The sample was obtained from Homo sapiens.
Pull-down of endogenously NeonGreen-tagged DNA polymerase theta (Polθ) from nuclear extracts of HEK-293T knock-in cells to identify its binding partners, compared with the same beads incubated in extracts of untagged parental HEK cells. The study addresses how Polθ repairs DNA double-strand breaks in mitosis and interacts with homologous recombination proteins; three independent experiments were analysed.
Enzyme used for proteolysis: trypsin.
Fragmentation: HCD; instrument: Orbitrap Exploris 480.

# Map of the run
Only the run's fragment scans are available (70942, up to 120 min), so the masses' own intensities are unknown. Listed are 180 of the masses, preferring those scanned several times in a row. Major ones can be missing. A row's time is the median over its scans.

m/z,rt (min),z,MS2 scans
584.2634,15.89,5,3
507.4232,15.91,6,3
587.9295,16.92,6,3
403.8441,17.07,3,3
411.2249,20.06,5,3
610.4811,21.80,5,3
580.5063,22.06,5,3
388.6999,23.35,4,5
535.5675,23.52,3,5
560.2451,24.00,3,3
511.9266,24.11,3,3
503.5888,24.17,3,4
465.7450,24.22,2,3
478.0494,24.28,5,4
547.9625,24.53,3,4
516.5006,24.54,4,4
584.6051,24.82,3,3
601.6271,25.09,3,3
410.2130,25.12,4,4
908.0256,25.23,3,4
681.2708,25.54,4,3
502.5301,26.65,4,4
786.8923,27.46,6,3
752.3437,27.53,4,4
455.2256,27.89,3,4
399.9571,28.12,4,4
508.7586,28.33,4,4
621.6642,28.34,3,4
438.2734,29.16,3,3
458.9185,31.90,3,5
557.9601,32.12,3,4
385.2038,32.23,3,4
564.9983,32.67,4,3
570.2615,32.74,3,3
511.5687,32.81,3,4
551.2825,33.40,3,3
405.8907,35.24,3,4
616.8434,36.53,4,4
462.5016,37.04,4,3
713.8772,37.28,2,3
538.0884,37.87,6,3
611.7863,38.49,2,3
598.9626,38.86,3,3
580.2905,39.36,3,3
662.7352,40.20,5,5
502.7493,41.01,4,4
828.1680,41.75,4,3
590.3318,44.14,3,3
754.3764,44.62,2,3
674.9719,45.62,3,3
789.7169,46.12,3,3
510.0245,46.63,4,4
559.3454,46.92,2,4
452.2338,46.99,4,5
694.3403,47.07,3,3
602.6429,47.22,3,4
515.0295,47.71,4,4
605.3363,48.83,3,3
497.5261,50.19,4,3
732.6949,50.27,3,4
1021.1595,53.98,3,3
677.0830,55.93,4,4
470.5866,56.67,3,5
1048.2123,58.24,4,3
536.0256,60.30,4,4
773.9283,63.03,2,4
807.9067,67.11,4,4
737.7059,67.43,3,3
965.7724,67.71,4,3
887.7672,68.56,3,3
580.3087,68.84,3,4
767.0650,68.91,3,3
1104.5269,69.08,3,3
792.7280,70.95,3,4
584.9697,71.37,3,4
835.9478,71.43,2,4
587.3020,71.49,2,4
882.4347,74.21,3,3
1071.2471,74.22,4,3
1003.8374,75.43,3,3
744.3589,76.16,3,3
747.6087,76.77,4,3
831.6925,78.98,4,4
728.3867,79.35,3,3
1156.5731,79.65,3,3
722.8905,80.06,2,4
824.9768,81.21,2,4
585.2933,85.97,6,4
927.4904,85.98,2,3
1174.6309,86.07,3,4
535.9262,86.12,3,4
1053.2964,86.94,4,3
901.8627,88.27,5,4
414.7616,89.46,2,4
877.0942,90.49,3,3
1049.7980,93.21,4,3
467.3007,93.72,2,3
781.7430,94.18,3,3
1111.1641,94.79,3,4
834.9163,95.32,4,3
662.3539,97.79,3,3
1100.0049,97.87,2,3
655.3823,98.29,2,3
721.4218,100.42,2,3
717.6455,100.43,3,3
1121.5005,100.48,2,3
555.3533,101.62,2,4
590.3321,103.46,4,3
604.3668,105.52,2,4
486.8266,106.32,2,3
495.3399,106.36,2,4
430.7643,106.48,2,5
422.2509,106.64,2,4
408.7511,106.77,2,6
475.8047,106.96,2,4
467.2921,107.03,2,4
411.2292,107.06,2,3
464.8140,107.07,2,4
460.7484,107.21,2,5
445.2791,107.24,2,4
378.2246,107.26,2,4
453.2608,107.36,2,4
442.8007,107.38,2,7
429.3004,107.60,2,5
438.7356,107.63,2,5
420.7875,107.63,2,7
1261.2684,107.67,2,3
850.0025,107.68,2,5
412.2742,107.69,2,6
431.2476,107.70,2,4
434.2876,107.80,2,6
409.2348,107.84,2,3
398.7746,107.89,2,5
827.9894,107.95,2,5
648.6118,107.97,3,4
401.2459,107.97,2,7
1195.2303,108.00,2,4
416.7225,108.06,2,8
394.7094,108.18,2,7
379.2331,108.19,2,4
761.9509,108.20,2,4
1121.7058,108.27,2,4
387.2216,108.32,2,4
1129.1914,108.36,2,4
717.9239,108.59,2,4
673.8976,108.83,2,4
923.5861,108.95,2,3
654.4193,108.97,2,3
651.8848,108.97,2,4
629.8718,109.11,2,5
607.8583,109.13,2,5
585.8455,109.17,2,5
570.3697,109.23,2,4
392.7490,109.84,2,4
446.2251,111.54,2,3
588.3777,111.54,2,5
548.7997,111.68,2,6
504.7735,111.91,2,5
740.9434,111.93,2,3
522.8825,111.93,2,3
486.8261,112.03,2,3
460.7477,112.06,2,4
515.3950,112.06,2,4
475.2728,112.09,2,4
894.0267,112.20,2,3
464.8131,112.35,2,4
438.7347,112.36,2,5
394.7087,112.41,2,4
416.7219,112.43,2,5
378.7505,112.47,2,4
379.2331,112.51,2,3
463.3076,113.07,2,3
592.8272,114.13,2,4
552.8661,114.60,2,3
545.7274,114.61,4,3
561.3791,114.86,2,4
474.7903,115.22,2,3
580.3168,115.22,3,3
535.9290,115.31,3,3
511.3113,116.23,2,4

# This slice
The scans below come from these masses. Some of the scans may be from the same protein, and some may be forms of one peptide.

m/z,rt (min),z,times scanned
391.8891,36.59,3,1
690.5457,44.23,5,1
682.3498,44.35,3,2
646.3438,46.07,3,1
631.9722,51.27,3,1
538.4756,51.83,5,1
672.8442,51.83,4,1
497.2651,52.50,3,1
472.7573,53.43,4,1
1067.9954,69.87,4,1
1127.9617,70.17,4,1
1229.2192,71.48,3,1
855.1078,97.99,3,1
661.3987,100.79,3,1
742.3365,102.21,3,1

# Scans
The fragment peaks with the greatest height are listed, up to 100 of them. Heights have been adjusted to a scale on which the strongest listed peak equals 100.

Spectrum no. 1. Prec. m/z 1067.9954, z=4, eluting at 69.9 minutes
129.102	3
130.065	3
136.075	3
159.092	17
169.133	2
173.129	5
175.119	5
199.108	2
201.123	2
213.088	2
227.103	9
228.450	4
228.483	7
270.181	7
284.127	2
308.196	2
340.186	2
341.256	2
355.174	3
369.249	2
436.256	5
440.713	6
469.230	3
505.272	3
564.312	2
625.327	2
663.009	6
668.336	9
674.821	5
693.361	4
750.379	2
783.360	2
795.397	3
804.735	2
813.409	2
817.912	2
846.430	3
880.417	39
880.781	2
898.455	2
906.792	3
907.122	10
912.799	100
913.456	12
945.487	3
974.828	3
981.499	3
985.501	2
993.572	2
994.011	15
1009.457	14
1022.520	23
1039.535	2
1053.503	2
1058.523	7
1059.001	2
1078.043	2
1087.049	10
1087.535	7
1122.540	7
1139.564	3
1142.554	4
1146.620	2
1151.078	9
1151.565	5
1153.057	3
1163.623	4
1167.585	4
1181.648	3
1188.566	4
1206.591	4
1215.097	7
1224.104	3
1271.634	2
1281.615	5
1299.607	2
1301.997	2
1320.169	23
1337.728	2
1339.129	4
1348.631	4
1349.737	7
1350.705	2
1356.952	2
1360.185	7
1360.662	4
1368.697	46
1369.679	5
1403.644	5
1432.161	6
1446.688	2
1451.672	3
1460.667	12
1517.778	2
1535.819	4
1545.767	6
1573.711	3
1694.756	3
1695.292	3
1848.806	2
Annotation:
175.119 → y1 +R
505.272 → y5
668.336 → y6 +Y
783.360 → y7 +D
880.417 → y8 +P
440.713 → y8++
1009.457 → y9 +E
1122.540 → y10 +L
1348.631 → y12 +PE
674.821 → y12++
201.123 → b2 +SL
1058.523 → b9
1153.057 → b20++
1188.566 → b21++ +A
1224.104 → b22++ +A
1281.615 → b23++ +D
1339.129 → b24++ +D
1403.644 → b25++ +E
1432.161 → b26++ +G
1460.667 → b27++ +G
1573.711 → b29++ +PE
1694.756 → b31++ +LE
1215.097 → b22-H2O++
1451.672 → b27-H2O++
173.129 → a2
270.181 → a3
340.186 → int. LPE
469.230 → int. PELE
136.075 → Y immonium
Possible peptides:
  SLPERFQAEPYGLEDDTRSLAADDEGGPELEPDYGTATR at M+1 (0.90)
Source protein: Splicing regulator ARVCF (ARVCF, O00192)

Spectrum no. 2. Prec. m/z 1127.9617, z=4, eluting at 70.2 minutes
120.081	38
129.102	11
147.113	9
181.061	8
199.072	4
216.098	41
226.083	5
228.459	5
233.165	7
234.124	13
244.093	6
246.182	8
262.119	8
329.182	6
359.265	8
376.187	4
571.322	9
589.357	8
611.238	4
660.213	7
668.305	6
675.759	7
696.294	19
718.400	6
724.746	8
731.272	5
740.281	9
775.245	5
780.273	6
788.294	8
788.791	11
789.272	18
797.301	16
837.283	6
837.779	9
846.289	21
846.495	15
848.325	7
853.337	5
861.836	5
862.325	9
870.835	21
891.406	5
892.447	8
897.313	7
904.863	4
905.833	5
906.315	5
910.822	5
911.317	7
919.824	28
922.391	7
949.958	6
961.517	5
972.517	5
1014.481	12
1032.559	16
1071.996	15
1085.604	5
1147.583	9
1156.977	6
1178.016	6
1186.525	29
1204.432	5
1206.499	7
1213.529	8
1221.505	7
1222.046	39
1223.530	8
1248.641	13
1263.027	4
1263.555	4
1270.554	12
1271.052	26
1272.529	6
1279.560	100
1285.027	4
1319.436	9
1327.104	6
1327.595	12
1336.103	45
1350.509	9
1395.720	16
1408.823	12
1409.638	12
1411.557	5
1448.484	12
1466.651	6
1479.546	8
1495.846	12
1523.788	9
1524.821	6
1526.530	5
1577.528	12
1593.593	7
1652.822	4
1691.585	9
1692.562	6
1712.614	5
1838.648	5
Annotation: nothing assigned
Possible peptides: unidentified

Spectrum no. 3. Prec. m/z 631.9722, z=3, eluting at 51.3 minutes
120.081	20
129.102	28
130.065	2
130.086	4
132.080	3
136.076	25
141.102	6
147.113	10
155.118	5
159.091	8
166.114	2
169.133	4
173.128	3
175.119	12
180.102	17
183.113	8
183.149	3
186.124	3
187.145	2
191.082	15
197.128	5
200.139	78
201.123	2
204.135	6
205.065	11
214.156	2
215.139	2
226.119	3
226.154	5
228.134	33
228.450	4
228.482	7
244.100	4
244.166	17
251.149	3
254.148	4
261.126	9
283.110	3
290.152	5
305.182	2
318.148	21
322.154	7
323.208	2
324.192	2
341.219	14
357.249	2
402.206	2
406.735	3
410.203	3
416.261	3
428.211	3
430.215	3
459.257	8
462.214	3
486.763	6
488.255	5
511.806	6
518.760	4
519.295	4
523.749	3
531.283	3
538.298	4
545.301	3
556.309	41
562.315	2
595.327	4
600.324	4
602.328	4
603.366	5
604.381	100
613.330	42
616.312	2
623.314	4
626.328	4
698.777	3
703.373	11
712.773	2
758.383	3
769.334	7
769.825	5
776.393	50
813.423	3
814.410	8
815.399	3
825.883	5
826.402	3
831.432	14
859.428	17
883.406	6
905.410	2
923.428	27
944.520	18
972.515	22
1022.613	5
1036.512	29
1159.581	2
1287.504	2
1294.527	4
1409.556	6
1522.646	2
Annotation:
147.113 → y1 +K
244.166 → y2 +P
357.249 → y3 +L
883.406 → y15++
769.334 → b13++
825.883 → b14++ +L
129.102 → y1-H2O
130.086 → y1-NH3
226.154 → y2-H2O
226.119 → b2-H2O
120.081 → F immonium
Possible peptides:
  KDGEMDRNFDTLDLPK (0.90)
Source protein: Splicing regulator ARVCF (ARVCF, O00192)
Likely interfering peptide: NILM(+15.99)YGPPGTGK (2+), giving y2 204.135, b2 228.134, y3 305.182, b3 341.219, y5 459.257, b4 488.255, y6 556.309, y7 613.330, y8 776.393, y9 923.428, y10 1036.512

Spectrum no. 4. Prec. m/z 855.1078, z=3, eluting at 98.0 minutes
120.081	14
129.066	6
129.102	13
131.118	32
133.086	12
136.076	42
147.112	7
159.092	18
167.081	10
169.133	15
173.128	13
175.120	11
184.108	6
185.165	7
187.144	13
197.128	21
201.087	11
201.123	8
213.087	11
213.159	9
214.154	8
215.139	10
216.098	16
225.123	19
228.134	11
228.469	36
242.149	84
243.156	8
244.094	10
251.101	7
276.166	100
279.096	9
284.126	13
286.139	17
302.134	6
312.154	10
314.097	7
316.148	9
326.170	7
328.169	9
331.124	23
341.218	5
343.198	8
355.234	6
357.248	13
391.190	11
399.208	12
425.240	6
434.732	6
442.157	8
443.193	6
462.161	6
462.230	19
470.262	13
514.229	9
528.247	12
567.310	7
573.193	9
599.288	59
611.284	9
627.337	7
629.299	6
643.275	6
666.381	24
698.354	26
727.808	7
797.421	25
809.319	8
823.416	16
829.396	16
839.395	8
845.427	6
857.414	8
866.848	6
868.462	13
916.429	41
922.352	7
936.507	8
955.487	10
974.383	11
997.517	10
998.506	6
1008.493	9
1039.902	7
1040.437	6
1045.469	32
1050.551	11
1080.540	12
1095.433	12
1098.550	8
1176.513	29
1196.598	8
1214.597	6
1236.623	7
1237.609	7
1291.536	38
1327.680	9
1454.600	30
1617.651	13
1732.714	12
Annotation:
147.112 → y1 +K
357.248 → y3 +PL
823.416 → y7
936.507 → y8 +L
1050.551 → y9 +N
1236.623 → y10 +W
955.487 → b8
1214.597 → b11 +TGT
1327.680 → b12 +L
129.102 → y1-H2O
599.288 → b11-NH3++
331.124 → a3
136.076 → Y immonium
159.092 → W immonium
Possible peptides:
  DNEVRELVTGTLWNLSSYEPLK (0.90)
Source protein: Splicing regulator ARVCF (ARVCF, O00192)
Likely interfering peptide: LQIDPVMAETLQMSQDYYDMESMVHADTR (4+), giving y1 175.120, b2 242.149, y2 276.166, b3 355.234, y3 391.190, y4 462.230, b4 470.262, b5 567.310, b6 666.381, y6 698.354, b7 797.421, y7 829.396, b8 868.462, y8 916.429, y9 1045.469, b10 1098.550, y10 1176.513, y11 1291.536, y12 1454.600, y13 1617.651

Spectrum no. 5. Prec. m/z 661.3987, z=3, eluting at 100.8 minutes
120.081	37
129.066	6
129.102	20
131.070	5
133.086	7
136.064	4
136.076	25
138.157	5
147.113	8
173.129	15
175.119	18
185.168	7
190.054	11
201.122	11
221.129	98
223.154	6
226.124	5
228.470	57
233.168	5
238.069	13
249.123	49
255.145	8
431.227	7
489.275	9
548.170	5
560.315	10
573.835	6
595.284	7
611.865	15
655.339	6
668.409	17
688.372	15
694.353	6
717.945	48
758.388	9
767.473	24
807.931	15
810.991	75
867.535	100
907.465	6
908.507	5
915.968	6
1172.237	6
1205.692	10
Annotation:
175.119 → y1 +R
611.865 → y10++
668.409 → y11++ +L
717.945 → y12++ +V
767.473 → y13++ +V
810.991 → y14++ +S
867.535 → y15++ +L
249.123 → b2 +TF
255.145 → y2-NH3
1205.692 → y10-NH3
431.227 → b4-H2O
221.129 → a2
173.129 → int. LS-CO
201.122 → int. LS
120.081 → F immonium
Possible peptides:
  TFLSVVLPRLETLLQPR (0.90)
Source protein: a variant or close relative of Bromodomain-containing protein 1 (BRD1, O95696)

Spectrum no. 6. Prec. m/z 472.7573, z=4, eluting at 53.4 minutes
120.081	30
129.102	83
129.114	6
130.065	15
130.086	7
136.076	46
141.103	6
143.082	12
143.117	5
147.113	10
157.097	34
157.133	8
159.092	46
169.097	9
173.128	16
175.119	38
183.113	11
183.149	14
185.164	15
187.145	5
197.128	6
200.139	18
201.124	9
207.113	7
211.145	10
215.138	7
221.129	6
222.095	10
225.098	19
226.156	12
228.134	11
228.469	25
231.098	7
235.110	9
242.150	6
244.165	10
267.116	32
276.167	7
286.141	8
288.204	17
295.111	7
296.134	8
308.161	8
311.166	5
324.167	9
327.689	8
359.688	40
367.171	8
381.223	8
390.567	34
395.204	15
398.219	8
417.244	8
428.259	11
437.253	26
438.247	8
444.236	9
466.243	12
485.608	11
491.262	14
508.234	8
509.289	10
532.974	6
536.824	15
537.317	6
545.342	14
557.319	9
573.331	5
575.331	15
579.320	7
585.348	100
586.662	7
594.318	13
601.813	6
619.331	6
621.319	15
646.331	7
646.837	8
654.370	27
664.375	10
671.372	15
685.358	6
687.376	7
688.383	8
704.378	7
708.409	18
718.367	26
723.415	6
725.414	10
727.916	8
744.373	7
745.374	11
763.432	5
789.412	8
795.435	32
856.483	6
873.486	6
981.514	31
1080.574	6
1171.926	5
Annotation:
175.119 → y1 +R
288.204 → y2 +L
417.244 → y3 +E
545.342 → y4 +K
708.409 → y5 +Y
795.435 → y6 +S
398.219 → y6++
981.514 → y7 +W
491.262 → y7++
1080.574 → y8 +V
873.486 → y14++
143.082 → b2 +AA
367.171 → b4 +SH
466.243 → b5 +V
579.320 → b6 +L
646.331 → y10-H2O++
646.837 → y10-NH3++
438.247 → a5
296.134 → int. ASH
324.167 → int. SHV
395.204 → int. ASHV
437.253 → int. SHVL
129.114 → R immonium
136.076 → Y immonium
159.092 → W immonium
Possible peptides:
  AASHVLQTVWSYKELR (0.99)
Source protein: Splicing regulator ARVCF (ARVCF, O00192)

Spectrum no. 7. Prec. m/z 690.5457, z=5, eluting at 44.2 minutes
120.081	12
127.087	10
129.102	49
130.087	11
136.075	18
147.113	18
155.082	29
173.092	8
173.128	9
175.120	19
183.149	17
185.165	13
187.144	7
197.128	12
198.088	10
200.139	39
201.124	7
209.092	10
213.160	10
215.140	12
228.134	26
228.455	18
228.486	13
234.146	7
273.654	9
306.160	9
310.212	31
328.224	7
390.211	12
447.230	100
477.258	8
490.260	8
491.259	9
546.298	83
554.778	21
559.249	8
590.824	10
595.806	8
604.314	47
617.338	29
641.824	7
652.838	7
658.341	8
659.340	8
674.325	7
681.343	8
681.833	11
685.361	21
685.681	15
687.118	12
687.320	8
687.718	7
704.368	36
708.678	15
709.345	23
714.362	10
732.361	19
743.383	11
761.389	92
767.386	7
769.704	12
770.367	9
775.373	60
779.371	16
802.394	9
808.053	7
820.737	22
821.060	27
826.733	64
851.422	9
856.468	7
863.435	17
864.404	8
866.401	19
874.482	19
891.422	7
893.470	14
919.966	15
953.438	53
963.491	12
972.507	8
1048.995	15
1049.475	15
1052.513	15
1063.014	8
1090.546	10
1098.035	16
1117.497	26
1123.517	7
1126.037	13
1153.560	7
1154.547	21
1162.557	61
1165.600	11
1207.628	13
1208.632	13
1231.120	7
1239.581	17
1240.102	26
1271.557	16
Annotation:
175.120 → y1 +R
390.211 → y3 +SQ
447.230 → y4 +G
546.298 → y5 +V
273.654 → y5++
617.338 → y6 +A
704.368 → y7 +S
761.389 → y8 +G
874.482 → y9 +L
228.134 → b2 +NL
714.362 → b6
851.422 → b7 +H
490.260 → b8++ +K
554.778 → b9++ +E
1207.628 → b10 +V
604.314 → b10++
652.838 → b11++ +P
681.343 → b12++ +G
708.678 → b18+++
1098.035 → b19++ +A
732.361 → b19+++
1162.557 → b20++ +E
775.373 → b20+++
1239.581 → b22++ +PG
826.733 → b22+++
743.383 → y8-H2O
856.468 → y9-H2O
477.258 → y10-H2O++
1090.546 → b9-H2O
595.806 → b10-NH3++
1153.560 → b20-H2O++
200.139 → a2
127.087 → int. PG-CO
155.082 → int. PG
173.128 → int. LS-CO
197.128 → int. VP
201.124 → int. LS
136.075 → Y immonium
1208.632 → b10 isotope
Possible peptides:
  NLSYHVHKEVPGADRYQEAEPGPLGSAVGSQR (0.99)
Source protein: Splicing regulator ARVCF (ARVCF, O00192)

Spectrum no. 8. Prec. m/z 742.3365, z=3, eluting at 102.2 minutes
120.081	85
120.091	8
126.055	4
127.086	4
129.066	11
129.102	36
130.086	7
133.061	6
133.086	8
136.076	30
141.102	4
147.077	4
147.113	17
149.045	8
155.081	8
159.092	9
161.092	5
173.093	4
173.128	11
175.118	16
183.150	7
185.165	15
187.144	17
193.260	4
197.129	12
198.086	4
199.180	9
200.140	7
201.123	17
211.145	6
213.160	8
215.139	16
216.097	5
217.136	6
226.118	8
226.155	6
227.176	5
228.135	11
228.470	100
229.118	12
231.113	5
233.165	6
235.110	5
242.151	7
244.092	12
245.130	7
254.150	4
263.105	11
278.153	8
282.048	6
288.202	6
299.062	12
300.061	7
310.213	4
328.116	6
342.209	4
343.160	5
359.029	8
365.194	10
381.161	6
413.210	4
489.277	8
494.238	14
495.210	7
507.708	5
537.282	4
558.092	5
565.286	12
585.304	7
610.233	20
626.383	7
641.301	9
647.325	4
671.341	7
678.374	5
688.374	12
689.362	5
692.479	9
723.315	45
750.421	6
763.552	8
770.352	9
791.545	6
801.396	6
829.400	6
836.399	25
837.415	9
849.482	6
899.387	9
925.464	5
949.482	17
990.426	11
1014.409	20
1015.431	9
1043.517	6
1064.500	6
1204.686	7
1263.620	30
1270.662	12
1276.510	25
Annotation:
147.113 → y1 +K
278.153 → y2 +M
381.161 → y3 +C
495.210 → y4 +N
610.233 → y5 +D
723.315 → y6 +I
836.399 → y7 +I
949.482 → y8 +L
1064.500 → y9 +D
228.135 → b2 +NL
365.194 → b3 +H
494.238 → b4 +E
641.301 → b5 +F
770.352 → b6 +E
899.387 → b7 +E
1014.409 → b8 +D
507.708 → b8++
1276.510 → b10 +FD
129.102 → y1-H2O
130.086 → y1-NH3
990.426 → y16-H2O++
200.140 → a2
343.160 → int. IDN
120.081 → F immonium
Possible peptides:
  NLHEFEEDFDLIIDNCMK (0.99)
Source protein: Bromodomain-containing protein 1 (BRD1, O95696)

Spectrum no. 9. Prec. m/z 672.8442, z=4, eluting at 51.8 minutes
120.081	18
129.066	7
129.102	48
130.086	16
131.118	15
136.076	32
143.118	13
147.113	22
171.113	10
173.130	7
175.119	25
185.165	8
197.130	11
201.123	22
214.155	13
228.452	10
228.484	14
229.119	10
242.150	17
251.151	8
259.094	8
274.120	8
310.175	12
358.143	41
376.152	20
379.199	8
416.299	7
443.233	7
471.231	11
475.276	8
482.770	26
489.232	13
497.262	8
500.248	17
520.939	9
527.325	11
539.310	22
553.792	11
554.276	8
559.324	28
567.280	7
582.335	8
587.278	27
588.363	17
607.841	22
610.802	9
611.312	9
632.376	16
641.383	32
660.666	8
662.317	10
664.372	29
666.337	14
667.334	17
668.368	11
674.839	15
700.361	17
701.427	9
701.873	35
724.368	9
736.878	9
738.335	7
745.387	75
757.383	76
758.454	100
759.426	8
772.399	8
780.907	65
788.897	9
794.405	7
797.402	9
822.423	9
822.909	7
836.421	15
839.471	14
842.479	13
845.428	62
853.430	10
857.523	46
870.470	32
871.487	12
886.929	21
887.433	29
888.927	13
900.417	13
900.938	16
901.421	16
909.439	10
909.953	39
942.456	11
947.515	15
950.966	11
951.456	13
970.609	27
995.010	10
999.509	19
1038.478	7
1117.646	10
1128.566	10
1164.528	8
Annotation:
175.119 → y1 +R
582.335 → y6
482.770 → y9++ +PER
539.310 → y10++ +L
607.841 → y11++ +H
701.873 → y13++ +GM
745.387 → y14++ +S
497.262 → y14+++
780.907 → y15++ +A
520.939 → y15+++
845.428 → y16++ +E
909.953 → y17++ +E
995.010 → y19++ +GL
500.248 → b4
587.278 → b5 +S
700.361 → b6 +I
757.383 → b7 +G
379.199 → b7++
870.470 → b8 +L
999.509 → b9 +E
947.515 → y9-NH3
736.878 → y14-NH3++
772.399 → y15-NH3++
836.421 → y16-H2O++
900.938 → y17-H2O++
842.479 → a8
Possible peptides:
  REVDSIGLEEASGMHLPERPAAAPR (0.99)
Source protein: Bromodomain-containing protein 1 (BRD1, O95696)
Likely interfering peptide: EVM(+15.99)LVGIGDKIR (2+), giving b2 229.119, b3 376.152, y3 416.299, y6 701.427, y7 758.454, y8 857.523, y9 970.609, y10 1117.646

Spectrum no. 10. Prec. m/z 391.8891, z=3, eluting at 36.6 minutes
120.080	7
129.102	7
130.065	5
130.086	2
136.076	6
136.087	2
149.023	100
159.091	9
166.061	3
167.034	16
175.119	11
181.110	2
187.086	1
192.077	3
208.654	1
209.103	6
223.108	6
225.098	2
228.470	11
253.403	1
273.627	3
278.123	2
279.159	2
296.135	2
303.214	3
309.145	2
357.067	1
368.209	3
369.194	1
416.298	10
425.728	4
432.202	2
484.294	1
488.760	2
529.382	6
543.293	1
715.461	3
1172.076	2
Annotation:
175.119 → y1 +R
303.214 → y2 +K
416.298 → y3 +L
208.654 → y3++
529.382 → y4 +L
715.461 → y5 +W
368.209 → y8+++ +HSY
209.103 → b2 +AH
296.135 → b3 +S
543.293 → y8-NH3++
278.123 → b3-H2O
181.110 → a2
136.076 → Y immonium
159.091 → W immonium
Possible peptides:
  AHSYWLLKR (0.99)
Source protein: Bromodomain-containing protein 1 (BRD1, O95696)

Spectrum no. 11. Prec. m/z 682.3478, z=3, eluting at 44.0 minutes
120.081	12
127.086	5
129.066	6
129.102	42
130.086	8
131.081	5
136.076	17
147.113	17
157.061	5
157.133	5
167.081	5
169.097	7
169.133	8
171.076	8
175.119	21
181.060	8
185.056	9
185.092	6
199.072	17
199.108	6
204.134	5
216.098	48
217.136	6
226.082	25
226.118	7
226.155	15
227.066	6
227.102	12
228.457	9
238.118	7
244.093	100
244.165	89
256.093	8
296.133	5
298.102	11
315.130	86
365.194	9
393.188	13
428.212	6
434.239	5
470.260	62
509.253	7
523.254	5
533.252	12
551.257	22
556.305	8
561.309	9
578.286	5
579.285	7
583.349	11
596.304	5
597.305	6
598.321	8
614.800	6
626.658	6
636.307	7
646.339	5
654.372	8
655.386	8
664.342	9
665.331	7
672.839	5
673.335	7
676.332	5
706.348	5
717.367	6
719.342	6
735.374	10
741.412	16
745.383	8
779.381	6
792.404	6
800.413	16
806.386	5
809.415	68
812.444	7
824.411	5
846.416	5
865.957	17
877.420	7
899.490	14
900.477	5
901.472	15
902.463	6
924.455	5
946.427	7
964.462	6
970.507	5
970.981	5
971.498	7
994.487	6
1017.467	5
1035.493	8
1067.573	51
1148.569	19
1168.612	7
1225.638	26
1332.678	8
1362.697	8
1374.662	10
Annotation:
147.113 → y1 +K
244.165 → y2 +P
470.260 → y4 +PE
583.349 → y5 +L
654.372 → y6 +A
741.412 → y7 +S
812.444 → y8 +A
899.490 → y9 +S
970.507 → y10 +A
1067.573 → y11 +P
1168.612 → y12 +T
1225.638 → y13 +G
1362.697 → y14 +H
717.367 → y15++ +A
809.415 → y17++ +PS
865.957 → y18++ +L
901.472 → y19++ +A
244.093 → b2 +NE
315.130 → b3 +A
428.212 → b4 +L
877.420 → b9
129.102 → y1-H2O
130.086 → y1-NH3
226.155 → y2-H2O
672.839 → y14-H2O++
673.335 → y14-NH3++
800.413 → y17-H2O++
226.082 → b2-H2O
227.066 → b2-NH3
298.102 → b3-NH3
665.331 → b7-H2O
779.381 → b17-H2O++
216.098 → a2
676.332 → parent-H2O+++
167.081 → int. PS-H2O
169.097 → int. PA
185.092 → int. PS
199.108 → int. TP
227.102 → int. PE
296.133 → int. SAH
393.188 → int. PSAH
551.257 → int. PSAHGT
Possible peptides:
  NEALPSAHGTPASASALPEPK (0.99)
Source protein: Bromodomain-containing protein 1 (BRD1, O95696)

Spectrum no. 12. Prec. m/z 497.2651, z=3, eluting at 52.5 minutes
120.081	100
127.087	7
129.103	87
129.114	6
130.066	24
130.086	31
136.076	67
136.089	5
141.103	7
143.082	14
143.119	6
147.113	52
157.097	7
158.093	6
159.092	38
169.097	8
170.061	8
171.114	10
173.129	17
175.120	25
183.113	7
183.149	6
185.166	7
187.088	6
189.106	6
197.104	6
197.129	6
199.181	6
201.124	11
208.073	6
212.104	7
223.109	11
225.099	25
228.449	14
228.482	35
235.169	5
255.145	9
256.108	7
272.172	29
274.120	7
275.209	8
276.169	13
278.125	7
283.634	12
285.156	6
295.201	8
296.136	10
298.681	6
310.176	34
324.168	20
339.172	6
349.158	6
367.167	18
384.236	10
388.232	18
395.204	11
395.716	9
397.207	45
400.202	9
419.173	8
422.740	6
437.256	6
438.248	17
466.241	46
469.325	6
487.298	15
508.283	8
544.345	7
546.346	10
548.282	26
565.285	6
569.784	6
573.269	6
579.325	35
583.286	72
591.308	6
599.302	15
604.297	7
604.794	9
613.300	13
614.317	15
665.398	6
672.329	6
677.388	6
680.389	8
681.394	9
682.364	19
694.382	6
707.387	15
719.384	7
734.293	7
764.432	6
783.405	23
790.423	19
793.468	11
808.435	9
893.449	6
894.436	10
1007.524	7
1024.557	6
Compared with scan 6, this peptide measures about 398.23 Da lighter. The peaks in common include scan 6's b2, b4, b5 and b6. Moved by the same mass: scan 6's y4 to 147.113 (y1 here), y5 to 310.176 (y2 here), y6 to 397.207 (y3 here), y7 to 583.286 (y4 here).
Annotation:
147.113 → y1 +K
310.176 → y2 +Y
397.207 → y3 +S
583.286 → y4 +W
682.364 → y5 +V
783.405 → y6 +T
1024.557 → y8 +LQ
143.082 → b2 +AA
367.167 → b4 +SH
466.241 → b5 +V
579.325 → b6 +L
707.387 → b7 +Q
808.435 → b8 +T
672.329 → b12++
129.103 → y1-H2O
130.086 → y1-NH3
565.285 → y4-H2O
283.634 → y4-NH3++
893.449 → y7-H2O
894.436 → y7-NH3
1007.524 → y8-NH3
212.104 → b3-H2O
349.158 → b4-H2O
790.423 → b8-H2O
395.716 → b8-H2O++
438.248 → a5
173.129 → int. TV-CO
183.113 → int. TV-H2O
197.104 → int. SH-CO
201.124 → int. TV
225.099 → int. SH
256.108 → int. WS-H2O
274.120 → int. WS
278.125 → int. ASH-H2O
296.136 → int. ASH
324.168 → int. SHV
395.204 → int. ASHV
136.076 → Y immonium
159.092 → W immonium
Possible peptides:
  AASHVLQTVWSYK (0.99)
Source protein: Splicing regulator ARVCF (ARVCF, O00192)

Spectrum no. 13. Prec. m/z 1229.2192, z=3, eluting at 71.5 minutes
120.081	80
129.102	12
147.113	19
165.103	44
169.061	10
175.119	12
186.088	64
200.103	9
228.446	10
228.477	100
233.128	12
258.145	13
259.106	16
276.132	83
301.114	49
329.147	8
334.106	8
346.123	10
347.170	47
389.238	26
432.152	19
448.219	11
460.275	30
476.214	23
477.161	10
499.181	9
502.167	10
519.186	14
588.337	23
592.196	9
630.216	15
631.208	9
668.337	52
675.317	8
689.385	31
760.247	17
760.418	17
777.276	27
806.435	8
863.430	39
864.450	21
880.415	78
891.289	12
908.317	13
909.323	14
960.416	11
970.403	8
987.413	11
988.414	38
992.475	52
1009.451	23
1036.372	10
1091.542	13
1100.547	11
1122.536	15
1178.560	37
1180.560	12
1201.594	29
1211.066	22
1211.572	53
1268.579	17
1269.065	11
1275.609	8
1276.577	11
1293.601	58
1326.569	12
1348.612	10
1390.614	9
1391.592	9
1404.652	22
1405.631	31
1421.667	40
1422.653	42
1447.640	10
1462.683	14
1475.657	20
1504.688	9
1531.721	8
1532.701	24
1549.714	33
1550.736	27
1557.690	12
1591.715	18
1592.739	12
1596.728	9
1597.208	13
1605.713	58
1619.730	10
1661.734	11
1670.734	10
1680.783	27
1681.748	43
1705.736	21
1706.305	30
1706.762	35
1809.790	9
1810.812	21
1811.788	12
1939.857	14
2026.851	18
Annotation:
175.119 → y1 +R
668.337 → y6
880.415 → y8 +PD
1009.451 → y9 +E
1122.536 → y10 +L
1348.612 → y12 +PE
1405.631 → y13 +G
1462.683 → y14 +G
1591.715 → y15 +E
1706.762 → y16 +D
1211.066 → y23++
1268.579 → y24++ +D
1390.614 → y26++ +ED
1475.657 → y28++ +GL
1605.713 → y30++ +PY
276.132 → b2 +FQ
347.170 → b3 +A
476.214 → b4 +E
1619.730 → b30++
1705.736 → b32++ +TA
165.103 → y3-H2O++
1596.728 → y30-H2O++
1597.208 → y30-NH3++
259.106 → b2-NH3
1504.688 → b13-H2O
1661.734 → b31-NH3++
448.219 → a4
329.147 → int. QAE
120.081 → F immonium
1211.572 → y23++ isotope
Possible peptides:
  FQAEPYGLEDDTRSLAADDEGGPELEPDYGTATR (0.99)
Source protein: Splicing regulator ARVCF (ARVCF, O00192)

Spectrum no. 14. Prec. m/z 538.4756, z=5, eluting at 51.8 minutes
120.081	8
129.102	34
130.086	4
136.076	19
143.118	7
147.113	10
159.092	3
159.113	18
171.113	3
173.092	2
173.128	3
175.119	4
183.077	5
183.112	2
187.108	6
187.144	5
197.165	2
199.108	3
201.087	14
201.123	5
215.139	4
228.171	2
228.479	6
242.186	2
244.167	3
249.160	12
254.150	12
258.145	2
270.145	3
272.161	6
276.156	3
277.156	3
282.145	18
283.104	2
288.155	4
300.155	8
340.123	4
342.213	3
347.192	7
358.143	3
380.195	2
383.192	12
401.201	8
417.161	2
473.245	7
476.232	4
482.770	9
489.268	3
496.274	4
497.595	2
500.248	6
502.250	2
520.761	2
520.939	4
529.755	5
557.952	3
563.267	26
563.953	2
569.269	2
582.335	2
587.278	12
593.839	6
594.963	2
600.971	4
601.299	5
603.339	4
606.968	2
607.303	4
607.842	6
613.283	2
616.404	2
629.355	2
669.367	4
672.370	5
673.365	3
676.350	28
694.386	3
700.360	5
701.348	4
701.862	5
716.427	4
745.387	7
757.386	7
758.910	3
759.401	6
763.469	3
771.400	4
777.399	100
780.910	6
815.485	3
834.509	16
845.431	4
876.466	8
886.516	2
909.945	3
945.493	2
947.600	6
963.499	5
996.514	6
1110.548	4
Same neutral mass as scan 9, at another charge and at about the same time. Shared peaks include scan 9's y9++, y11++, y13++, y14++, y15++, y15+++, y16++ and y17++.
Annotation:
175.119 → y1 +R
582.335 → y6
482.770 → y9++ +PER
607.842 → y11++ +HL
673.365 → y12++ +M
701.862 → y13++ +G
745.387 → y14++ +S
780.910 → y15++ +A
520.939 → y15+++
845.431 → y16++ +E
563.953 → y16+++
909.945 → y17++ +E
606.968 → y17+++
500.248 → b4
587.278 → b5 +S
700.360 → b6 +I
757.386 → b7 +G
569.269 → b5-H2O
1110.548 → b10-H2O
672.370 → a6
607.303 → y17+++ isotope
Possible peptides:
  REVDSIGLEEASGMHLPERPAAAPR (0.90)
Source protein: Bromodomain-containing protein 1 (BRD1, O95696)

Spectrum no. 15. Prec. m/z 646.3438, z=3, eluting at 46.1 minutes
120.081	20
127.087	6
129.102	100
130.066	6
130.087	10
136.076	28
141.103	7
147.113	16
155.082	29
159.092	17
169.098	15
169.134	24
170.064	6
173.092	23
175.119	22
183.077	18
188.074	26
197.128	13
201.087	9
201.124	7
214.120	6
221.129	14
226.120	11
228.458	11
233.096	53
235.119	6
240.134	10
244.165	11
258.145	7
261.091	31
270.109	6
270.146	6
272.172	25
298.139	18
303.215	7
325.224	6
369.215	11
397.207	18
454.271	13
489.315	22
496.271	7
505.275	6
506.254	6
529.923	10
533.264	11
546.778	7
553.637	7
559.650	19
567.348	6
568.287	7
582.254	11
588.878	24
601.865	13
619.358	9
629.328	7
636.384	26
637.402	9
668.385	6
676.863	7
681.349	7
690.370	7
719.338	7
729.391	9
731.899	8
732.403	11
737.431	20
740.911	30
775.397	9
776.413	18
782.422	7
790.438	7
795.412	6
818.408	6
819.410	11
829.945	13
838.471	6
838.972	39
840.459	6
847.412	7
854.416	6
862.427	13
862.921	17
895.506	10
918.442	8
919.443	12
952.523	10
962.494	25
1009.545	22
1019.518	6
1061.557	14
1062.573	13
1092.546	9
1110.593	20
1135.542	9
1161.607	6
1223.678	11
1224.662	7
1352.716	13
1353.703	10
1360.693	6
Annotation:
147.113 → y1 +K
303.215 → y2 +R
489.315 → y4 +SV
636.384 → y5 +F
737.431 → y6 +T
369.215 → y6++
838.471 → y7 +T
895.506 → y8 +G
952.523 → y9 +G
1009.545 → y10 +G
505.275 → y10++
1110.593 → y11 +T
1223.678 → y12 +L
1352.716 → y13 +E
676.863 → y13++
740.911 → y14++ +K
790.438 → y15++ +V
838.972 → y16++ +P
559.650 → y16+++
261.091 → b2 +ME
129.102 → y1-H2O
130.087 → y1-NH3
619.358 → y5-NH3
496.271 → y10-H2O++
731.899 → y14-H2O++
732.403 → y14-NH3++
233.096 → a2
325.224 → int. PVK
567.348 → int. PVKEL
120.081 → F immonium
Possible peptides:
  MEPVKELTGGGTTFSVRK (0.99)
Source protein: Bromodomain-containing protein 1 (BRD1, O95696)

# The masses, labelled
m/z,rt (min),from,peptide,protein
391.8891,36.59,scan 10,AHSYWLLKR,BRD1
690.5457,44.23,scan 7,NLSYHVHKEVPGADRYQEAEPGPLGSAVGSQR,ARVCF
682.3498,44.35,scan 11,NEALPSAHGTPASASALPEPK,BRD1
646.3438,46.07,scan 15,MEPVKELTGGGTTFSVRK,BRD1
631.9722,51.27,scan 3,KDGEMDRNFDTLDLPK,ARVCF
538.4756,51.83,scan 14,REVDSIGLEEASGMHLPERPAAAPR,BRD1
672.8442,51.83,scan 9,REVDSIGLEEASGMHLPERPAAAPR,BRD1
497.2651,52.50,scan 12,AASHVLQTVWSYK,ARVCF
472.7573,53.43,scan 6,AASHVLQTVWSYKELR,ARVCF
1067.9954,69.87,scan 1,SLPERFQAEPYGLEDDTRSLAADDEGGPELEPDYGTATR at M+1,ARVCF
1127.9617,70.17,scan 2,unknown,-
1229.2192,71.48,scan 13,FQAEPYGLEDDTRSLAADDEGGPELEPDYGTATR,ARVCF
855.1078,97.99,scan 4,DNEVRELVTGTLWNLSSYEPLK,ARVCF
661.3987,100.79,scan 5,TFLSVVLPRLETLLQPR,a variant or close relative of BRD1
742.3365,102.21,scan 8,NLHEFEEDFDLIIDNCMK,BRD1

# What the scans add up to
- Scans 1, 3, 4, 6, 7, 12 and 13: 7 peptides of Splicing regulator ARVCF (ARVCF, O00192). These scans cover residues 249-287, 457-478, 577-608, 632-647 and 821-836 of its 962 residues.
- Scans 5, 8, 9, 10, 11, 14 and 15: 6 peptides of Bromodomain-containing protein 1 (BRD1, O95696) or of its close relatives.